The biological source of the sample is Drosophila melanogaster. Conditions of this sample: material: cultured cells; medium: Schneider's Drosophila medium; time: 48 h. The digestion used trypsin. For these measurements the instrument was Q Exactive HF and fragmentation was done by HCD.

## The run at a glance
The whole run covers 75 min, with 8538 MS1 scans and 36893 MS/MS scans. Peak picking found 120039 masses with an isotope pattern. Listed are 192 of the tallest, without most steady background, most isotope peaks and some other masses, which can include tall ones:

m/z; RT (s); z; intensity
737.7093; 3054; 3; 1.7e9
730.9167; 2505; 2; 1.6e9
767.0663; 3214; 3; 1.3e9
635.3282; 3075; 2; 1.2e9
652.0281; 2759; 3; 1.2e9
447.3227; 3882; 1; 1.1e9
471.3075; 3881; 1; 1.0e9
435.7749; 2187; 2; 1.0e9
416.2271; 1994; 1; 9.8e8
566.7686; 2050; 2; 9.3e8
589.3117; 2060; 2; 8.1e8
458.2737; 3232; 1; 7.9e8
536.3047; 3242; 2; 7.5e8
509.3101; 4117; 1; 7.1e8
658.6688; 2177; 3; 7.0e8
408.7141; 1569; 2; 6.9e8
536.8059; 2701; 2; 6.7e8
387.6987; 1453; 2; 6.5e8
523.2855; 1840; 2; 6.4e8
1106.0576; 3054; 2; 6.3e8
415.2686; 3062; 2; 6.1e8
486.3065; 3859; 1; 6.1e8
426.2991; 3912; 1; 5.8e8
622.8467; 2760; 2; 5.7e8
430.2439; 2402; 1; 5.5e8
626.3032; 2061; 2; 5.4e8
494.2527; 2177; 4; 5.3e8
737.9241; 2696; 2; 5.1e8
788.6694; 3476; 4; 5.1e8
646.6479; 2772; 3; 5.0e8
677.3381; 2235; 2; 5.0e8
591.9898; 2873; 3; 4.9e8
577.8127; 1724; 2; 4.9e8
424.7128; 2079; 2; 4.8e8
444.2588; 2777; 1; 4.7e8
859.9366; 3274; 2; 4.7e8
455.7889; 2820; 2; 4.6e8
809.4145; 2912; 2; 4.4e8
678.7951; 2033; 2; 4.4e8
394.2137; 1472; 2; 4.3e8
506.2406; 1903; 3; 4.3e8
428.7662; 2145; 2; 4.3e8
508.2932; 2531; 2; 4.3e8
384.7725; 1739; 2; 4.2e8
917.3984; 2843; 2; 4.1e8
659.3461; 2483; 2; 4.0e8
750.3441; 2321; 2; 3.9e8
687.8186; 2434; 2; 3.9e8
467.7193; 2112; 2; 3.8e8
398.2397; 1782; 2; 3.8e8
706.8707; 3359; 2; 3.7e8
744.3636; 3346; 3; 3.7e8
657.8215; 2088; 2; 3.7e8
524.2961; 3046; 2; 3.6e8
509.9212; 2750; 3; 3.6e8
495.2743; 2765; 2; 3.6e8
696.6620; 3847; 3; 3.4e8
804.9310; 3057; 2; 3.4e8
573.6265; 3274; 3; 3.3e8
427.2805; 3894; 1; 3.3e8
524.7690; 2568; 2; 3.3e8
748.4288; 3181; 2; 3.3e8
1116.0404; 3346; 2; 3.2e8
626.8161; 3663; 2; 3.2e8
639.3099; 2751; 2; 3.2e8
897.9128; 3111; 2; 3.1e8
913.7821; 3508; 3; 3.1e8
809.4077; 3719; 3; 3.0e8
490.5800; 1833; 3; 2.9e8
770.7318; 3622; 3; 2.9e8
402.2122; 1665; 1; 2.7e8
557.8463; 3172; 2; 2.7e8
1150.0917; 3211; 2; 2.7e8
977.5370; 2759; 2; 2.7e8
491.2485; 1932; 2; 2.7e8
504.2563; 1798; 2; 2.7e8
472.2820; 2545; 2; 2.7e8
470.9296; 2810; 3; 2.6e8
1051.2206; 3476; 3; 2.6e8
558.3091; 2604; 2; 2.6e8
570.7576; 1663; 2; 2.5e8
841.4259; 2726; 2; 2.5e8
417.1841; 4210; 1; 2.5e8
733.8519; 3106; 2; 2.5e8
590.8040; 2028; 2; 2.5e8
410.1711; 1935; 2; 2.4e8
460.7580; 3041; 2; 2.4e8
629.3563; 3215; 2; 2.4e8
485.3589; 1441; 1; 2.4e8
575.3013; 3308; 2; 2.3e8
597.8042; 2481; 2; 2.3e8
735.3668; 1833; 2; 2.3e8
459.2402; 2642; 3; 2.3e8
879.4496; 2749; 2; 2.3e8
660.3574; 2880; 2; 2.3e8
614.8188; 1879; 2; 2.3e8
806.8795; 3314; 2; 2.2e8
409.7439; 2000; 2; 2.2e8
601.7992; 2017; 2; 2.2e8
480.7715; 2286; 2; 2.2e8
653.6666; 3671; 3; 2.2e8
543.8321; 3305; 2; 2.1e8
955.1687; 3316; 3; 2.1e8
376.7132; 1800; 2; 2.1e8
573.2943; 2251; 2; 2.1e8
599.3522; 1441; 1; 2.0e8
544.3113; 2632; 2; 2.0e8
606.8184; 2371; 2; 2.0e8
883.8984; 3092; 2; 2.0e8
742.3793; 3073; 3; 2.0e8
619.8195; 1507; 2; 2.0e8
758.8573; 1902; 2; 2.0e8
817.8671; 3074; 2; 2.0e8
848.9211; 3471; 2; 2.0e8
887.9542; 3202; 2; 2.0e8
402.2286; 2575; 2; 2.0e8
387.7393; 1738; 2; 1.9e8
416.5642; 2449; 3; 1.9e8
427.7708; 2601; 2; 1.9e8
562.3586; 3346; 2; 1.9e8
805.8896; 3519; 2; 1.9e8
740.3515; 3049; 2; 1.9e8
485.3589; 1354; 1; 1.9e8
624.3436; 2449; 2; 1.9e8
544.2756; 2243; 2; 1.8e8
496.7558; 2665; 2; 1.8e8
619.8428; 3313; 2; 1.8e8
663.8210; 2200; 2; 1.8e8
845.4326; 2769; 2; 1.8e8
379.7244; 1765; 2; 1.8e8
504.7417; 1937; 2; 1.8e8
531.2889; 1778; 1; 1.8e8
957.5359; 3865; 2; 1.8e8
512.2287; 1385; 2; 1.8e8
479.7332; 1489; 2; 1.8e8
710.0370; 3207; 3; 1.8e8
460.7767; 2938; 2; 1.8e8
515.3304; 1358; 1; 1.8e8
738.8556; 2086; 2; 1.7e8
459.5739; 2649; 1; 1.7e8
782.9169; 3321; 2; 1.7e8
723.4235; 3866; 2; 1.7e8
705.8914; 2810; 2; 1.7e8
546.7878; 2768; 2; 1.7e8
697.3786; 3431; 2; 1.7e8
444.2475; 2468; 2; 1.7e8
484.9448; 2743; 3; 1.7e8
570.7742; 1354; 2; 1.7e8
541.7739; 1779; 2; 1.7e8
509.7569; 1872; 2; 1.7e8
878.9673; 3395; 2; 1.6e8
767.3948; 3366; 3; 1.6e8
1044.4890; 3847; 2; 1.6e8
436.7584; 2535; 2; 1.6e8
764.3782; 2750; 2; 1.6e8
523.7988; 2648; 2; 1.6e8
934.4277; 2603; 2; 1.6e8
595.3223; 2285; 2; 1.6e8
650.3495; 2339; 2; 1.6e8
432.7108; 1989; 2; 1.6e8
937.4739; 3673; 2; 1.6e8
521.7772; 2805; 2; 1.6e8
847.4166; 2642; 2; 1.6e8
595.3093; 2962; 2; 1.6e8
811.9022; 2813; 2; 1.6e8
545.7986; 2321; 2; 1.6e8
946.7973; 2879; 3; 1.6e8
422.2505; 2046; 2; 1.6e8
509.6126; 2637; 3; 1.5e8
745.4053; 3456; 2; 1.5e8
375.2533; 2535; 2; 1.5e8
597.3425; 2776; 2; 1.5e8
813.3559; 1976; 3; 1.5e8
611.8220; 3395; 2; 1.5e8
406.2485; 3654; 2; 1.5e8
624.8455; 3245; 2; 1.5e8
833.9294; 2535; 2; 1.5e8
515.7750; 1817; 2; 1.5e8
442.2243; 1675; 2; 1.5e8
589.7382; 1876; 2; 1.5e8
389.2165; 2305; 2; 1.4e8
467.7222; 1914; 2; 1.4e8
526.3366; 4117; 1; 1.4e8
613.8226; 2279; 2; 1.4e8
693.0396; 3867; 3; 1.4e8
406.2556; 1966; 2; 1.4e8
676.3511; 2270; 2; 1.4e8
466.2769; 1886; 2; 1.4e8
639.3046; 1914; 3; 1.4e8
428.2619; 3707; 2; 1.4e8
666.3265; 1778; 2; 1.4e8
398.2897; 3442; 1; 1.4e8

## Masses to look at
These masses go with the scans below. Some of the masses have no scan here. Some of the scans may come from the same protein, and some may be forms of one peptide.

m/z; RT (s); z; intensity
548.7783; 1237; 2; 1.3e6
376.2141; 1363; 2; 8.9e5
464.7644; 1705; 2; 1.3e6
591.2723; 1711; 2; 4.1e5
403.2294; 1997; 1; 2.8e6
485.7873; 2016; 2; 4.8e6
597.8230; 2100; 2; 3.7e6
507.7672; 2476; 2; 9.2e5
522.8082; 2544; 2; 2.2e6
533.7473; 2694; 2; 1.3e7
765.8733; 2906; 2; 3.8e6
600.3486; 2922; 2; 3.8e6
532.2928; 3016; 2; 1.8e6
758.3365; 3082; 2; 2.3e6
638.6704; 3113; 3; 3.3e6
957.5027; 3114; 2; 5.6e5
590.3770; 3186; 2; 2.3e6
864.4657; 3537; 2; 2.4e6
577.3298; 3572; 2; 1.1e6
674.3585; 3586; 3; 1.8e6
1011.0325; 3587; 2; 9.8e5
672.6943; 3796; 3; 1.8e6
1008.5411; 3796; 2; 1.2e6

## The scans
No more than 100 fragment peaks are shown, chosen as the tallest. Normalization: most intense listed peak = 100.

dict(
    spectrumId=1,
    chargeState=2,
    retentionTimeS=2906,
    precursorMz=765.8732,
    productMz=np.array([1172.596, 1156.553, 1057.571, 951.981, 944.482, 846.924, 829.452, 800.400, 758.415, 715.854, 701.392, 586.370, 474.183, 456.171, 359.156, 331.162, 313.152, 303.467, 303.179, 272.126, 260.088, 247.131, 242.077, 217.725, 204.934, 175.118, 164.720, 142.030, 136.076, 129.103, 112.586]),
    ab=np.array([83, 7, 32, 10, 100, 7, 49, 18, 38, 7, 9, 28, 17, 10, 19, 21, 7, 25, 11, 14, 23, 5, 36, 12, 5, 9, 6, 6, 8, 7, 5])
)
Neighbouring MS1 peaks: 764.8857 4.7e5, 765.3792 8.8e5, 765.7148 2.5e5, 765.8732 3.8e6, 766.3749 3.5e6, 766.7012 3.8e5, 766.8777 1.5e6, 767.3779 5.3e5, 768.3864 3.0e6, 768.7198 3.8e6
Fragment assignments:
y1: 175.118
b3-H2O: 242.077
b3: 260.088
internal GVD: 272.126
y2: 303.179
a4: 331.162
b4: 359.156
b5-H2O: 456.171
b5: 474.183
y5: 586.370
y6: 701.392
y7: 758.415
y8: 829.452
y9: 944.482
y10: 1057.571
y11: 1172.596
Leading candidate: DSGVDIDAGDALVQR
Assignment confidence: very high
Source protein: Trifunctional purine biosynthetic protein adenosine-3 (Gart, P00967)

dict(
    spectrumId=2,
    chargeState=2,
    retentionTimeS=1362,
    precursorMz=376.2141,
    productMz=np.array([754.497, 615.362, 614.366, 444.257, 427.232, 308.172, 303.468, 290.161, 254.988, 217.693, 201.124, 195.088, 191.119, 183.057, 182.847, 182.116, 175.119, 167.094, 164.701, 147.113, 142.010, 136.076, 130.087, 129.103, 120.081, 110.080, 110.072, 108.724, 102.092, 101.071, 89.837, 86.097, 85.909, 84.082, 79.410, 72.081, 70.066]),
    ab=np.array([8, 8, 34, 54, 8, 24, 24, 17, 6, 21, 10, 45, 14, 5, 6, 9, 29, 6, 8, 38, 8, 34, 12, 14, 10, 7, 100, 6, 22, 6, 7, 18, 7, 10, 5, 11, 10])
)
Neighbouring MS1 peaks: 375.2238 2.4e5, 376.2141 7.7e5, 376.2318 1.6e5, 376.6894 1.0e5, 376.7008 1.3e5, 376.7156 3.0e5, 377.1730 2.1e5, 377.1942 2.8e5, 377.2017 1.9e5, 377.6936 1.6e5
Fragment assignments:
imm(P): 70.066
imm(L/I): 86.097
imm(H): 110.072
a2: 167.094
y1: 175.119
b2: 195.088
b3-H2O: 290.161
b3: 308.172
y4-NH3: 427.232
y4: 444.257
y6: 614.366
Leading candidate: HGIPTAR
Assignment confidence: high
Source protein: Trifunctional purine biosynthetic protein adenosine-3 (Gart, P00967)

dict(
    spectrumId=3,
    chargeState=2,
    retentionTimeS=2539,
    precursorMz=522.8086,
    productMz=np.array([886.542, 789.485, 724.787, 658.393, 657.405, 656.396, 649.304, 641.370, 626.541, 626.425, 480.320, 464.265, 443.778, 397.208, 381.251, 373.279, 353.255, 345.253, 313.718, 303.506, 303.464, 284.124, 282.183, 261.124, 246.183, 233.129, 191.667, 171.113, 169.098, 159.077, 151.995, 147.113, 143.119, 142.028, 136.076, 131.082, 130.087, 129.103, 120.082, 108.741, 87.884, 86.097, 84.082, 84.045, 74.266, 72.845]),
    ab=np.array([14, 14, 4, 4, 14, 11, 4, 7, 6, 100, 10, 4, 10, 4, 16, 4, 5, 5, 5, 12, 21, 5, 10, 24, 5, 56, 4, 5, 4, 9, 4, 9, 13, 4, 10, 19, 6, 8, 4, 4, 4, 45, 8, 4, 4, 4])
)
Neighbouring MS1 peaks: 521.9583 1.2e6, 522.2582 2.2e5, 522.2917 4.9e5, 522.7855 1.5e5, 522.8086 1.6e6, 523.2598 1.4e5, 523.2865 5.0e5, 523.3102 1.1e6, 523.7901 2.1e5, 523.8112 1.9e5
Fragment assignments:
imm(K-NH3): 84.082
imm(L/I): 86.097
y1-H2O: 129.103
y1-NH3: 130.087
a2: 131.082
imm(Y): 136.076
y1: 147.113
b2: 159.077
internal AP: 169.098
internal PY-CO: 233.129
y2: 246.183
internal PY: 261.124
internal PAL: 282.183
y6 2+: 313.718
y3: 345.253
internal PALV: 381.251
y8 2+: 443.778
internal PALVV: 480.320
y6: 626.425
internal PYPALV: 641.370
y7: 789.485
y8: 886.542
Leading candidate: SAPYPALVVK
Assignment confidence: very high
Source protein: Trifunctional purine biosynthetic protein adenosine-3 (Gart, P00967)

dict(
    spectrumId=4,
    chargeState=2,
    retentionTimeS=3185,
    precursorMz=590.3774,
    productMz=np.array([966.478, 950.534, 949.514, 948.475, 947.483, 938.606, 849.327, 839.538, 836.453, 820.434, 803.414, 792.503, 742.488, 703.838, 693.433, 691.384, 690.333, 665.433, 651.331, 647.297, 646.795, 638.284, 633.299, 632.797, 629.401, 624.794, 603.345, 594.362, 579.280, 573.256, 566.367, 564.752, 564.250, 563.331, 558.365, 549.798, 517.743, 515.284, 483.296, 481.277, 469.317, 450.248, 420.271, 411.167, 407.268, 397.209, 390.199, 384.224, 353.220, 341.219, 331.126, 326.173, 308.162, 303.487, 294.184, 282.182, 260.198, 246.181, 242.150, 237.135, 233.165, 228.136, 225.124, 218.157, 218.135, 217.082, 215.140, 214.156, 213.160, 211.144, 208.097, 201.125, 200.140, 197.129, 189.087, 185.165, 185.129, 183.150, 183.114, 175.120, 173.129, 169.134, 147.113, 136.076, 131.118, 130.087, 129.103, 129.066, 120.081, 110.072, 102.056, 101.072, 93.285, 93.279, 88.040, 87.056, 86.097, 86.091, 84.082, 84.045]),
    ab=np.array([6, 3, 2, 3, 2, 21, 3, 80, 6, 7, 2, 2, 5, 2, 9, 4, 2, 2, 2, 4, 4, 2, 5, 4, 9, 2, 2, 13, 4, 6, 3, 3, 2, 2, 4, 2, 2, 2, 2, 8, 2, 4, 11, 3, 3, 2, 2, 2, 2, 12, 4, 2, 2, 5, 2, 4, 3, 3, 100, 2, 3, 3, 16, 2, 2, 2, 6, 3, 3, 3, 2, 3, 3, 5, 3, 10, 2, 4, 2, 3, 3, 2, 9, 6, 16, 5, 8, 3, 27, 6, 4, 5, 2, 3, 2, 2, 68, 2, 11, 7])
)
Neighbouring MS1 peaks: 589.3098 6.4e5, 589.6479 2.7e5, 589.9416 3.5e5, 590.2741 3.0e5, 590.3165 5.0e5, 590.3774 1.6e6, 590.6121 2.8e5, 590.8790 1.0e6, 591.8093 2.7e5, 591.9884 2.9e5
Fragment assignments:
imm(Q-NH3): 84.045
imm(K-NH3): 84.082
imm(L/I): 86.097
imm(Q): 101.072
y1-H2O: 129.103
y1-NH3: 130.087
y1: 147.113
internal VP-CO: 169.134
internal PL-CO: 183.150
internal LA: 185.129
internal LV-CO: 185.165
internal VP: 197.129
internal QV-CO: 200.140
internal PL: 211.144
internal LV: 213.160
a2: 214.156
b2-NH3: 225.124
internal QV: 228.136
b2: 242.150
y2: 246.181
internal PLA: 282.182
b3: 341.219
internal PLAA: 353.220
internal LAAQ: 384.224
y8 2+: 420.271
y4-H2O: 469.317
internal PLAAQ: 481.277
y5: 558.365
internal PLAAQL: 594.362
y6: 629.401
a7: 665.433
b7: 693.433
y7: 742.488
y8: 839.538
y9: 938.606
Leading candidate: LQVPLAAQLVK
Assignment confidence: very high
Source protein: Trifunctional purine biosynthetic protein adenosine-3 (Gart, P00967)

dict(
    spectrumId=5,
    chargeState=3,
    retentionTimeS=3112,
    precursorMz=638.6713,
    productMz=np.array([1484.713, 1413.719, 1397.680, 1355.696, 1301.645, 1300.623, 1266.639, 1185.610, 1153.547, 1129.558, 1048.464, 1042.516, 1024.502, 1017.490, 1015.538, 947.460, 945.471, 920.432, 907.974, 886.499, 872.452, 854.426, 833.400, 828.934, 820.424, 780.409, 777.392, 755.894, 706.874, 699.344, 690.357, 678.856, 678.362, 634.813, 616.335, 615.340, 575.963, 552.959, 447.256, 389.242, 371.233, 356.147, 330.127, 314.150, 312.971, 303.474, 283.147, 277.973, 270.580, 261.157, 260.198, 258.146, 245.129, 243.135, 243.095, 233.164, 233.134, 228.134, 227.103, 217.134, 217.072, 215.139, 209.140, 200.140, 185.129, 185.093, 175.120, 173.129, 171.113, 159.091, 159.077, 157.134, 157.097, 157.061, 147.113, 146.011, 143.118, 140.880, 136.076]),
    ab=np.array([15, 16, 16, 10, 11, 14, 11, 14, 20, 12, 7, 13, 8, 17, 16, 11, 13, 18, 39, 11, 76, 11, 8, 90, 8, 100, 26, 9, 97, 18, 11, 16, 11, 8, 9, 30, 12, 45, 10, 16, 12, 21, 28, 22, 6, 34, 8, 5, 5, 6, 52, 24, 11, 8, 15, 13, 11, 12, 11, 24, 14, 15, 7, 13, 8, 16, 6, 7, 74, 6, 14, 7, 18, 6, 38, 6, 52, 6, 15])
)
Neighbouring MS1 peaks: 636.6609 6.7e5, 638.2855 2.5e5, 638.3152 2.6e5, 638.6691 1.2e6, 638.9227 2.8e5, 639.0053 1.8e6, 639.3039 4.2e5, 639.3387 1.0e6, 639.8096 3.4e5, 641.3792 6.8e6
Fragment assignments:
a2: 143.118
y1: 147.113
internal SP-CO: 157.097
internal AS: 159.077
b2: 171.113
internal SP: 185.093
internal EL-CO: 215.139
internal PF-CO: 217.134
internal PE: 227.103
internal GGL: 228.134
internal EL: 243.135
internal PF: 245.129
b3: 258.146
y2: 260.198
internal PEE: 356.147
y3-H2O: 371.233
y3: 389.242
y15 3+: 552.959
y5: 615.340
y12 2+: 678.362
b14-NH3 2+: 690.357
y13 2+: 706.874
y14 2+: 780.409
y15-NH3 2+: 820.424
y15 2+: 828.934
y16 2+: 872.452
y17 2+: 907.974
y10: 1185.610
Leading candidate: VASPFGGLGDRELPEELK
Assignment confidence: very high
Source protein: Trifunctional purine biosynthetic protein adenosine-3 (Gart, P00967)

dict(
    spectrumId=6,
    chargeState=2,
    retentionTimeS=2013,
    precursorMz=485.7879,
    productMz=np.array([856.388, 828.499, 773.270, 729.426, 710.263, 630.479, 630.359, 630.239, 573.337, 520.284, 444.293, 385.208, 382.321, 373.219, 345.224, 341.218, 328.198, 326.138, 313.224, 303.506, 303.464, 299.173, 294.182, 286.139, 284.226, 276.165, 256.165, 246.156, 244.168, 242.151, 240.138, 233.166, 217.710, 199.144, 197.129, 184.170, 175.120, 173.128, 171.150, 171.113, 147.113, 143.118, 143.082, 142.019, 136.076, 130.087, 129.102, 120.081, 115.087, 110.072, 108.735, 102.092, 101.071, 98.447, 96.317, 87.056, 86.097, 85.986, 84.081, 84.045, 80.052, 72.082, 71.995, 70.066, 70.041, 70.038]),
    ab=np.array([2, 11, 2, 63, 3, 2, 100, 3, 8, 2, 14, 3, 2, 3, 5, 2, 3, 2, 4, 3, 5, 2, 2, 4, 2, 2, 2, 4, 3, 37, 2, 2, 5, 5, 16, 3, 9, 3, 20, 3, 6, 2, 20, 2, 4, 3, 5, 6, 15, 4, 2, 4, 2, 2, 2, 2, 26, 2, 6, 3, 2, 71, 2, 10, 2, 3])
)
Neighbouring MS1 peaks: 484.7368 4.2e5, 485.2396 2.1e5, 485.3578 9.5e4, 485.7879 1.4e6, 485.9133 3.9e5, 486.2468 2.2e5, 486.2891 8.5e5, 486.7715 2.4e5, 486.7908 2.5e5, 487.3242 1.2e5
Fragment assignments:
imm(V): 72.082
imm(E-H2O): 84.045
a2: 115.087
b2: 143.082
internal AV-CO: 143.118
internal AV: 171.113
internal VV-CO: 171.150
y1: 175.120
internal VV: 199.144
b3: 242.151
y2: 246.156
internal VVG: 256.165
internal VGE: 286.139
a4: 313.224
y3-NH3: 328.198
b4: 341.218
y3: 345.224
internal VVGE: 385.208
y4: 444.293
y5: 573.337
y6: 630.359
y7: 729.426
y8: 828.499
Leading candidate: AAVVGEVVAR
Assignment confidence: very high
Source protein: Trifunctional purine biosynthetic protein adenosine-3 (Gart, P00967)

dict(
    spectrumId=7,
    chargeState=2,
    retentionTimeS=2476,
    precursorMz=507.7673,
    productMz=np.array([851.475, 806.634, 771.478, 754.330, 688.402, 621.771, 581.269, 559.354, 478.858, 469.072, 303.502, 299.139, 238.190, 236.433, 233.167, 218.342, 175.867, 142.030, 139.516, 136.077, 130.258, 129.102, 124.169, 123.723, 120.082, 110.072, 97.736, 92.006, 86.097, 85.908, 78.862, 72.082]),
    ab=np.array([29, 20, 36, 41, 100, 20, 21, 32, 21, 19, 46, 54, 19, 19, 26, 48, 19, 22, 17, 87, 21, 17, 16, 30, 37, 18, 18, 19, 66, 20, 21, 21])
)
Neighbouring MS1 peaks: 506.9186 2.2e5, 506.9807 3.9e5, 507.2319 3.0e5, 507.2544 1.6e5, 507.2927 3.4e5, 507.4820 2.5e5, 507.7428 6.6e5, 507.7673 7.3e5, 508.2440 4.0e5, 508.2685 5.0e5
Fragment assignments:
imm(L/I): 86.097
imm(Y): 136.077
a2: 299.139
y5: 559.354
y6: 688.402
y7: 851.475
Leading candidate: YYELISAR
Assignment confidence: high
Source protein: CDC16 (Cdc16, O96679)

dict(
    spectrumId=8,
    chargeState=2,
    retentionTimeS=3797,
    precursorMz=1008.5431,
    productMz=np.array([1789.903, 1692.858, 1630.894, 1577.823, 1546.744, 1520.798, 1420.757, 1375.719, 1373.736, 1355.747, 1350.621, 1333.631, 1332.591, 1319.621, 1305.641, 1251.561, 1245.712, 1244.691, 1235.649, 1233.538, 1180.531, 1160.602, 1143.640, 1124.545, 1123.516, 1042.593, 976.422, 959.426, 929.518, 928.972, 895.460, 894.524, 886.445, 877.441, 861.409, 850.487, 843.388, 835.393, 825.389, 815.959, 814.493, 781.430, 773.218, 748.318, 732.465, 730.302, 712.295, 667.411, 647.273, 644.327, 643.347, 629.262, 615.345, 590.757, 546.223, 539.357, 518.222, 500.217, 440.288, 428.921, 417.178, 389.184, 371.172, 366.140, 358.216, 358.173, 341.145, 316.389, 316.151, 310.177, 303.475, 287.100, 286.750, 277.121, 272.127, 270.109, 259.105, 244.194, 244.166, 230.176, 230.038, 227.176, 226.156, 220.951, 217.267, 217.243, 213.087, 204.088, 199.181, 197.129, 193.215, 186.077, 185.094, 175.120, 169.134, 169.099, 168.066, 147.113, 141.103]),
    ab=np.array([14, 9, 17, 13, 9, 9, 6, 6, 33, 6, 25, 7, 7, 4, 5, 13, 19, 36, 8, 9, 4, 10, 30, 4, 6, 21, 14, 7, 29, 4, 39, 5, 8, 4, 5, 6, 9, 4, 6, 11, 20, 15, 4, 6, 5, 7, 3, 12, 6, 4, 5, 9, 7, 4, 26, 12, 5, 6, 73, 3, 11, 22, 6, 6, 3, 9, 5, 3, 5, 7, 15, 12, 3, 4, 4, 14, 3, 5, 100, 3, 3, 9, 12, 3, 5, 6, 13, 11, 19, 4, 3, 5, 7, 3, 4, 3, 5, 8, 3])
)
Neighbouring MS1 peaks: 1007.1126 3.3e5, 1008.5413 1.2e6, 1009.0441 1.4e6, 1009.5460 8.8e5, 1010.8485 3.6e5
Fragment assignments:
y1: 147.113
internal VP-CO: 169.134
internal PD-CO: 185.094
internal VP: 197.129
a2: 199.181
internal PD: 213.087
y2-H2O: 226.156
b2: 227.176
y2: 244.166
internal PDG: 270.109
internal FE: 277.121
internal PDGF: 417.178
y4: 440.288
y5: 539.357
internal PDGFE: 546.223
b6: 643.347
internal PDGFET: 647.273
y7: 667.411
y8: 814.493
y17-H2O 2+: 886.445
y17 2+: 895.460
y9: 929.518
y10: 1042.593
y11: 1143.640
y12: 1244.691
y13: 1373.736
y14: 1520.798
y15: 1577.823
y16: 1692.858
y17: 1789.903
Leading candidate: LLPDGFETTLDFGAVPVPK
Assignment confidence: very high
Source protein: Trifunctional purine biosynthetic protein adenosine-3 (Gart, P00967)

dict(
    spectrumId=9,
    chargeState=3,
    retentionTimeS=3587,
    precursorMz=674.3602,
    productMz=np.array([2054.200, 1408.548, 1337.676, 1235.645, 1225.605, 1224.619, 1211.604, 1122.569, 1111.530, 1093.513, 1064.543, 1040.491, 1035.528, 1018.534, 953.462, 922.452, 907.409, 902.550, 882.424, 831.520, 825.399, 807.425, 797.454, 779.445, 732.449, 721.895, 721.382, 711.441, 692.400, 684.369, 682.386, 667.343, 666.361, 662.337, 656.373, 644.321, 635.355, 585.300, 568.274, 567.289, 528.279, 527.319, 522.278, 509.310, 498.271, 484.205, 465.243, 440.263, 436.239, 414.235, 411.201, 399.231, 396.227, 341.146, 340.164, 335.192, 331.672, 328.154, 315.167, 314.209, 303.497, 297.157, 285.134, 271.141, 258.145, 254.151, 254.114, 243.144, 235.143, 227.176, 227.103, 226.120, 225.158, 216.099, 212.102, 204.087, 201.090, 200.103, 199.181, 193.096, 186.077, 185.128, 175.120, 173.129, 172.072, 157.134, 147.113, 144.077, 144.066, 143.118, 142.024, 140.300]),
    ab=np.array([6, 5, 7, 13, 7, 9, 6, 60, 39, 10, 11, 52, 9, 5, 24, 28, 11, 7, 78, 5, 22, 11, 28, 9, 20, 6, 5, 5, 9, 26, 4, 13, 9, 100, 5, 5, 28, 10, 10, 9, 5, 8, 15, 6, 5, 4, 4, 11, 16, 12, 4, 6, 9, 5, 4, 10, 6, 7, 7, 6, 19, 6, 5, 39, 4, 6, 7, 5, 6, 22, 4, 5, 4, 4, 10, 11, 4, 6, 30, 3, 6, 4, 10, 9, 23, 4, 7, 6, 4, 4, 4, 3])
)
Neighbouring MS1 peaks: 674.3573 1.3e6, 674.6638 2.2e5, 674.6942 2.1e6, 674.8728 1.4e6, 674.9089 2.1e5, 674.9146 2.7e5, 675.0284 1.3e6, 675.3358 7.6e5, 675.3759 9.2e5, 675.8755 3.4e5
Fragment assignments:
a2: 144.077
y1: 147.113
internal LA-CO: 157.134
b2: 172.072
internal LA: 185.128
internal IL-CO: 199.181
internal SAG: 216.099
internal PE: 227.103
internal IL: 227.176
a3: 243.144
b3-NH3: 254.114
internal VSA: 258.145
b3: 271.141
internal GVSA: 315.167
internal PET: 328.154
y6 2+: 331.672
y3: 335.192
b4-H2O: 340.164
b4-NH3: 341.146
b5-H2O: 411.201
y4: 436.239
b6: 528.279
b7-H2O: 567.289
b7-NH3: 568.274
b7: 585.300
y6-H2O: 644.321
a8: 656.373
y6: 662.337
b8-H2O: 666.361
b8-NH3: 667.343
b8: 684.369
b9-H2O: 779.445
b9: 797.454
y7: 825.399
y8: 882.424
y9: 953.462
y10: 1040.491
y11-H2O: 1093.513
y11: 1111.530
y12: 1224.619
Leading candidate: NGVSAVGVILASAGYPETSTK
Assignment confidence: very high
Source protein: Trifunctional purine biosynthetic protein adenosine-3 (Gart, P00967)

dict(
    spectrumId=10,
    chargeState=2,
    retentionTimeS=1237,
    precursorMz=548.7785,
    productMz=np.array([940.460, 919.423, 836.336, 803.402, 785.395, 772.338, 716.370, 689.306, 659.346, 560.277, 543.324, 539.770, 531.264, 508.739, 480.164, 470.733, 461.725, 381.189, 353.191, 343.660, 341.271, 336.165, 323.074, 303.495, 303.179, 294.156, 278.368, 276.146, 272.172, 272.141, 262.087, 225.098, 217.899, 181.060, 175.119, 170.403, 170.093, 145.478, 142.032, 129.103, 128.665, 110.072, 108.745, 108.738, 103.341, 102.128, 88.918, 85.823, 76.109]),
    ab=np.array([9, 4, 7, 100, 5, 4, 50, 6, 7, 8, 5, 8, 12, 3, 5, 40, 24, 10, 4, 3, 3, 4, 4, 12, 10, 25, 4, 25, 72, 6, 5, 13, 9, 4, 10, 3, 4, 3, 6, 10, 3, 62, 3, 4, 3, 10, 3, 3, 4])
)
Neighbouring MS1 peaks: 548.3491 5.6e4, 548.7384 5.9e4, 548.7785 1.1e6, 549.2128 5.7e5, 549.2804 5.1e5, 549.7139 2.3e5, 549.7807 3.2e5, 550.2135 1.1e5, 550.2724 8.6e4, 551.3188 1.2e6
Fragment assignments:
imm(H): 110.072
a2: 129.103
y1: 175.119
internal HS: 225.098
b3-H2O: 276.146
b3: 294.156
y3: 303.179
a4: 353.191
b4: 381.189
b10 2+: 461.725
y9 2+: 470.733
prec-H2O 2+: 539.770
y5: 560.277
y6: 659.346
y7: 716.370
y8-H2O: 785.395
y8: 803.402
y9: 940.460
Leading candidate: GVHSGVQEGAR
Assignment confidence: very high
Source protein: Trifunctional purine biosynthetic protein adenosine-3 (Gart, P00967)

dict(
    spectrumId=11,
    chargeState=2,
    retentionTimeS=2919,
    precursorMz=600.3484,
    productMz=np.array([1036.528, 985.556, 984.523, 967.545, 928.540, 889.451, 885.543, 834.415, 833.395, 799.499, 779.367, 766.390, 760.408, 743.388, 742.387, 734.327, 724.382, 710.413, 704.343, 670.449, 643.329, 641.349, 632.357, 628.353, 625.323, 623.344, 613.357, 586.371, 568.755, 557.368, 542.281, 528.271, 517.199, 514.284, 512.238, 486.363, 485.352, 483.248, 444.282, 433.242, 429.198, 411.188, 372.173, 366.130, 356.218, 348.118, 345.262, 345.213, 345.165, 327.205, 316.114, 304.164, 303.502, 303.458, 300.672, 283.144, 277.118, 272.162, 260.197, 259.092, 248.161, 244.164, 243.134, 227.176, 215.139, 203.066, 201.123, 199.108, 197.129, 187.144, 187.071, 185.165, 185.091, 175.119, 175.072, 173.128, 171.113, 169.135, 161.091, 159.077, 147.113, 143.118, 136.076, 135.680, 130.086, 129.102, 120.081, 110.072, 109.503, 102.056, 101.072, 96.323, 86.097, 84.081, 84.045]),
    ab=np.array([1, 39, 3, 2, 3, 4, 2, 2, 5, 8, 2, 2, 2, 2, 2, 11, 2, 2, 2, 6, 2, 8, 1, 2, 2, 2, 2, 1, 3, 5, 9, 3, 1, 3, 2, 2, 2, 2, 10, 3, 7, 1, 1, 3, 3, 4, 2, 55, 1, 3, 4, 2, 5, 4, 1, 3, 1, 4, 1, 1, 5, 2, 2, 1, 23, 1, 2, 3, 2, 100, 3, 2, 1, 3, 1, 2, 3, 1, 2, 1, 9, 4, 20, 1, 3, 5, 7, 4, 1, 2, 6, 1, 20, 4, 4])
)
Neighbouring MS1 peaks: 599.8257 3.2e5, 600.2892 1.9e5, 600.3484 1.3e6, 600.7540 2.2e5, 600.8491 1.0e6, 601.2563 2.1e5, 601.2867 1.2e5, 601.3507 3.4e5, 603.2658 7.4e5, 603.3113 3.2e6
Fragment assignments:
imm(E-H2O): 84.045
imm(K-NH3): 84.081
imm(L/I): 86.097
imm(E): 102.056
y1-H2O: 129.102
y1-NH3: 130.086
internal LG-CO: 143.118
y1: 147.113
internal GE-CO: 159.077
internal LG: 171.113
internal GE: 187.071
a2: 187.144
b2-H2O: 197.129
internal PT: 199.108
b2: 215.139
internal LL: 227.176
internal EL: 243.134
a3: 244.164
y2: 248.161
internal EE: 259.092
b3: 272.162
internal GEE: 316.114
y3-H2O: 327.205
y3: 345.213
internal ELL: 356.218
internal LGEE: 429.198
y4: 444.282
b5-H2O: 512.238
y5: 557.368
b6-H2O: 625.323
b6: 643.329
y6: 670.449
y7: 799.499
y8: 928.540
y9-H2O: 967.545
y9: 985.556
Leading candidate: TLGEELLVPTK
Assignment confidence: very high
Source protein: Trifunctional purine biosynthetic protein adenosine-3 (Gart, P00967)

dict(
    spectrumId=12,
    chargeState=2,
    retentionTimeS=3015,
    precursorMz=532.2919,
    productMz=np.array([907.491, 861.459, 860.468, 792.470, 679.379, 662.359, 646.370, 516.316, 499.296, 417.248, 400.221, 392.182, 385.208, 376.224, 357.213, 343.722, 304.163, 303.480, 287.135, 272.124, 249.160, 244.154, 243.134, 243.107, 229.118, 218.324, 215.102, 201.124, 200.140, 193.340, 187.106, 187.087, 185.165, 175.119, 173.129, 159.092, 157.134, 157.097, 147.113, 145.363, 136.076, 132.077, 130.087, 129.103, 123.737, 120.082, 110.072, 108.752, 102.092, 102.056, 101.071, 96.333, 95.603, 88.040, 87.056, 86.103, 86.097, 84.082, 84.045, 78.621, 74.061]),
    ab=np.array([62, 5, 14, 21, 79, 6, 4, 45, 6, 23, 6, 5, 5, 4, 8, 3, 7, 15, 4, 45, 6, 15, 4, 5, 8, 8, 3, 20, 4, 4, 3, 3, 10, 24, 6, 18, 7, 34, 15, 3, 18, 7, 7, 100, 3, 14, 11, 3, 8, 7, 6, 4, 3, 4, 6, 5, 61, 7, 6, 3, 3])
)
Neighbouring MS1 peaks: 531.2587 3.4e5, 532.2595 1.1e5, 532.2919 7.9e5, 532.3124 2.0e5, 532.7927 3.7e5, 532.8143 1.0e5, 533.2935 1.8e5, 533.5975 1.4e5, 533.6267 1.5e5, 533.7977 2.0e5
Fragment assignments:
imm(E-H2O): 84.045
imm(L/I): 86.097
imm(D): 88.040
imm(E): 102.056
a2: 129.103
imm(Y): 136.076
b2: 157.097
y1: 175.119
internal DL-CO: 201.124
internal VD: 215.102
internal DL: 229.118
internal LE: 243.134
b3: 272.124
y2-NH3: 287.135
y2: 304.163
a4: 357.213
internal LYV: 376.224
b4: 385.208
internal DLY: 392.182
y3-NH3: 400.221
y3: 417.248
y4-NH3: 499.296
y4: 516.316
y5-NH3: 662.359
y5: 679.379
y6: 792.470
y7: 907.491
Leading candidate: GVDLYVLER
Assignment confidence: very high
Source protein: non-specific serine/threonine protein kinase (Tcs5, Q9VRJ6)

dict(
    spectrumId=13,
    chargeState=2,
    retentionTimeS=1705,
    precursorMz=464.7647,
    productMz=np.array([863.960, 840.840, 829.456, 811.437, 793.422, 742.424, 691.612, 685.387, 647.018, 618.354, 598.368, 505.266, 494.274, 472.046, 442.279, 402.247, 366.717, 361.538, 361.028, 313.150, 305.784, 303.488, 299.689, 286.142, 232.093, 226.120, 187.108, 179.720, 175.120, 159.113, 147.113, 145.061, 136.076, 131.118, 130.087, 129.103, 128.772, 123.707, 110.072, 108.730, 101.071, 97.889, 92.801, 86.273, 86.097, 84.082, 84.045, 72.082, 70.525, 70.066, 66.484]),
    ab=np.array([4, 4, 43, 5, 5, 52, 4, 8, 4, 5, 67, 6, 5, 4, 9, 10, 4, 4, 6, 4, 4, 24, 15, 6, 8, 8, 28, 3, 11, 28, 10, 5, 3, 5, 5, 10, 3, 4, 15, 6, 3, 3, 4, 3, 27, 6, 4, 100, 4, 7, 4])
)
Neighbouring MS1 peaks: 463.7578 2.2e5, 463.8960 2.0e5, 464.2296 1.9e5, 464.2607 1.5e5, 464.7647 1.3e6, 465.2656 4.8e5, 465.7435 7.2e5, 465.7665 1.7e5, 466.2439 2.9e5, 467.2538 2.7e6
Fragment assignments:
imm(P): 70.066
imm(V): 72.082
imm(Q-NH3): 84.045
imm(Q): 101.071
internal SG: 145.061
a2: 159.113
y1: 175.120
b2: 187.108
b3-H2O: 226.120
internal SGS: 232.093
y5 2+: 299.689
b4-H2O: 313.150
y3: 402.247
y5: 598.368
y7: 742.424
y8-H2O: 811.437
y8: 829.456
Leading candidate: VSGSPVQVR
Assignment confidence: very high
Source protein: Trifunctional purine biosynthetic protein adenosine-3 (Gart, P00967)

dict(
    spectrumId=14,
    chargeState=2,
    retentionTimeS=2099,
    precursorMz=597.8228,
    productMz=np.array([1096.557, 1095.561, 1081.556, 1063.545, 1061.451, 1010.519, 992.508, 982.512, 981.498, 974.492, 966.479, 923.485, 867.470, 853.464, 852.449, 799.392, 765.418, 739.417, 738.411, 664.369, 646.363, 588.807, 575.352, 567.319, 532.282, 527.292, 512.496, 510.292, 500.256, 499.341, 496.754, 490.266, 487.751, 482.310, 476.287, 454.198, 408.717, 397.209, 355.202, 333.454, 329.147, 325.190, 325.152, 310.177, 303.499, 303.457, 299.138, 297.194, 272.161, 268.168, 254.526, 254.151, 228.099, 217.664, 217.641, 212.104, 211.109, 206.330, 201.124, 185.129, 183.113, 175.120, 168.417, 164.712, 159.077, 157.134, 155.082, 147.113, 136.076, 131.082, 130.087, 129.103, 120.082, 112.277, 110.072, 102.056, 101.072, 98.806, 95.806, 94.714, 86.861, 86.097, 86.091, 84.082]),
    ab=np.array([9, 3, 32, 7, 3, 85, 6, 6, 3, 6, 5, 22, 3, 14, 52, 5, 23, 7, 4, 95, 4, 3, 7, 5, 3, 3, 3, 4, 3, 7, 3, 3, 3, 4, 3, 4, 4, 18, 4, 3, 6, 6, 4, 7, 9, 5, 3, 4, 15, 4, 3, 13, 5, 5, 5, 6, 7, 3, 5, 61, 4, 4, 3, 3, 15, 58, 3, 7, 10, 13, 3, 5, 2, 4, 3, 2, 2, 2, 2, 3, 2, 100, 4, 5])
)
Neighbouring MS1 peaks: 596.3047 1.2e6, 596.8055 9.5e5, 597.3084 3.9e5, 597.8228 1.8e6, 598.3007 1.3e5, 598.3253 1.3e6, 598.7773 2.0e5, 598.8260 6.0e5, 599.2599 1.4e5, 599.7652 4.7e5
Fragment assignments:
imm(K-NH3): 84.082
imm(L/I): 86.097
y1-H2O: 129.103
y1-NH3: 130.087
internal AS-CO: 131.082
imm(Y): 136.076
y1: 147.113
internal PG: 155.082
a2: 157.134
internal AS: 159.077
internal LS-H2O: 183.113
b2: 185.129
internal LS: 201.124
b3-H2O: 254.151
internal PGL: 268.168
b3: 272.161
y2: 310.177
b4-H2O: 325.190
y3: 397.209
y10-H2O 2+: 496.754
y4: 510.292
y11-H2O 2+: 532.282
y5: 567.319
y6-H2O: 646.363
y6: 664.369
y7: 765.418
y8: 852.449
y9: 923.485
y10-H2O: 992.508
y10: 1010.519
y11-H2O: 1063.545
y11: 1081.556
Leading candidate: IASASTPGLSYK
Assignment confidence: very high
Source protein: Trifunctional purine biosynthetic protein adenosine-3 (Gart, P00967)

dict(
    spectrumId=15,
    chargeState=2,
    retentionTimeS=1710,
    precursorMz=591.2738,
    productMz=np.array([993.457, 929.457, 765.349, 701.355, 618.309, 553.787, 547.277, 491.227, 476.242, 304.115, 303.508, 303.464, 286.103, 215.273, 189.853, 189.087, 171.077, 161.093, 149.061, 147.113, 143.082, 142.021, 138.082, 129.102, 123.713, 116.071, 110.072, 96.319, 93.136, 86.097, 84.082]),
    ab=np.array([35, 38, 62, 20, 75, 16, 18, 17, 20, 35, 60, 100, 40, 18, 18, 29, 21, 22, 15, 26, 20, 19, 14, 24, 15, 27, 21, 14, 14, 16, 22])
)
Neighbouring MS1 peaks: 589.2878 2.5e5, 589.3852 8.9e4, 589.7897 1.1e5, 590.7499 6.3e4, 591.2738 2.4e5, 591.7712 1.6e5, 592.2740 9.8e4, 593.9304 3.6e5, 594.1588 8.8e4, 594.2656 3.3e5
Fragment assignments:
imm(K-NH3): 84.082
imm(L/I): 86.097
y1-H2O: 129.102
internal AA: 143.082
y1: 147.113
a2: 161.093
b2-H2O: 171.077
b2: 189.087
b3-H2O: 286.103
b3: 304.115
y4: 476.242
y5: 547.277
y6: 618.309
y7: 765.349
y9-CH4SO: 929.457
y9: 993.457
Leading candidate: STDLM(+15.99)AAEAEK
Assignment confidence: very high
Source protein: CDC16 (Cdc16, O96679)

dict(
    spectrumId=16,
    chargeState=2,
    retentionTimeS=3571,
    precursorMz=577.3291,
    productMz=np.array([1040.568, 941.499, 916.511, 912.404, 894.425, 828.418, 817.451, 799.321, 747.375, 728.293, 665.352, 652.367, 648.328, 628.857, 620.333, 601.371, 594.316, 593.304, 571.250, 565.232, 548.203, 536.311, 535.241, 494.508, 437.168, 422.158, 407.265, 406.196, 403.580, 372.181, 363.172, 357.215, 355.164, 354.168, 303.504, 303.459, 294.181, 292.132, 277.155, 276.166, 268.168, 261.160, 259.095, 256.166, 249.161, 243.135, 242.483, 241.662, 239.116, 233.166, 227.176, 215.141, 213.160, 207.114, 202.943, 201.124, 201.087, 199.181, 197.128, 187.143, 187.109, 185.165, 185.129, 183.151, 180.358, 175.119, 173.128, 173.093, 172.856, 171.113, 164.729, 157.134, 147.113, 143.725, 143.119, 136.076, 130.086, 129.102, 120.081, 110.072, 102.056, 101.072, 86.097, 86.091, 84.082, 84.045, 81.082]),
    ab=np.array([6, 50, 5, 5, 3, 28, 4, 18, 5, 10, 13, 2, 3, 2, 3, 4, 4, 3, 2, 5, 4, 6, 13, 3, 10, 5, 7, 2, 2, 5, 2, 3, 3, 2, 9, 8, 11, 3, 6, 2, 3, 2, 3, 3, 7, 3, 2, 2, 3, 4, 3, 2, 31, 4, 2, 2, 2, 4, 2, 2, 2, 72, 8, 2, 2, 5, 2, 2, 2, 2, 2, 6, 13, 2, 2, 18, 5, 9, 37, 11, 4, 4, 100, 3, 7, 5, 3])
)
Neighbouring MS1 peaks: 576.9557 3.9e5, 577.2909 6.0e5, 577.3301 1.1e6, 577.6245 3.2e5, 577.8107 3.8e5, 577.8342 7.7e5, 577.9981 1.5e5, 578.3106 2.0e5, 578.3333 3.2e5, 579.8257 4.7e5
Fragment assignments:
imm(E-H2O): 84.045
imm(K-NH3): 84.082
imm(L/I): 86.097
imm(E): 102.056
imm(F): 120.081
y1-H2O: 129.102
y1-NH3: 130.086
imm(Y): 136.076
y1: 147.113
a2: 185.165
b2: 213.160
internal EL-CO: 215.141
internal LF-CO: 233.166
internal EL: 243.135
internal EE: 259.095
internal LF: 261.160
y2-NH3: 277.155
y2: 294.181
y6-NH3 2+: 406.196
y3: 407.265
internal YEE: 422.158
internal LYEE: 535.241
y4: 536.311
y5-NH3: 648.328
y5: 665.352
y6: 828.418
y7: 941.499
y8: 1040.568
Leading candidate: LVLYEELFK
Assignment confidence: very high
Source protein: nucleoside diphosphate phosphatase (NTPase, M9PBV2)

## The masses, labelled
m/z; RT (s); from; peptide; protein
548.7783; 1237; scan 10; GVHSGVQEGAR; Gart
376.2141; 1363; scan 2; HGIPTAR; Gart
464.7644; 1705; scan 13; VSGSPVQVR; Gart
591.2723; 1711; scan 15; STDLM(+15.99)AAEAEK; Cdc16
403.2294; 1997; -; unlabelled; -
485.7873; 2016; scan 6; AAVVGEVVAR; Gart
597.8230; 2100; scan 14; IASASTPGLSYK; Gart
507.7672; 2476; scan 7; YYELISAR; Cdc16
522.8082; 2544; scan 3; SAPYPALVVK; Gart
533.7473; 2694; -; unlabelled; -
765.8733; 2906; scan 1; DSGVDIDAGDALVQR; Gart
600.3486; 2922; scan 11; TLGEELLVPTK; Gart
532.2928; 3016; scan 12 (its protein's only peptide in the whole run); GVDLYVLER; Tcs5 (rests on one peptide)
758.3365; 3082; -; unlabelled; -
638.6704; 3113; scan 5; VASPFGGLGDRELPEELK; Gart
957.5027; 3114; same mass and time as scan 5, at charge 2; VASPFGGLGDRELPEELK; Gart
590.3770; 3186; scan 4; LQVPLAAQLVK; Gart
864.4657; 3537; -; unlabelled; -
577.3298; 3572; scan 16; LVLYEELFK; NTPase
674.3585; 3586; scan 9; NGVSAVGVILASAGYPETSTK; Gart
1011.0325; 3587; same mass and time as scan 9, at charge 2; NGVSAVGVILASAGYPETSTK; Gart
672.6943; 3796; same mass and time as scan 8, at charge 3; LLPDGFETTLDFGAVPVPK; Gart
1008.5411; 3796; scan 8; LLPDGFETTLDFGAVPVPK; Gart

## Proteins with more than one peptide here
- Scans 1, 2, 3, 4, 5, 6, 8, 9, 10, 11, 13 and 14: 12 peptides of Trifunctional purine biosynthetic protein adenosine-3 (Gart, P00967). These scans cover residues 120-126, 142-151, 333-353, 434-460, 550-560, 702-720, 776-784, 793-810, 907-917, 1005-1015 and 1116-1125 of its 1353 residues.
- Scans 7 and 15: 2 peptides of CDC16 (Cdc16, O96679). These scans cover residues 235-242 and 358-368 of its 719 residues.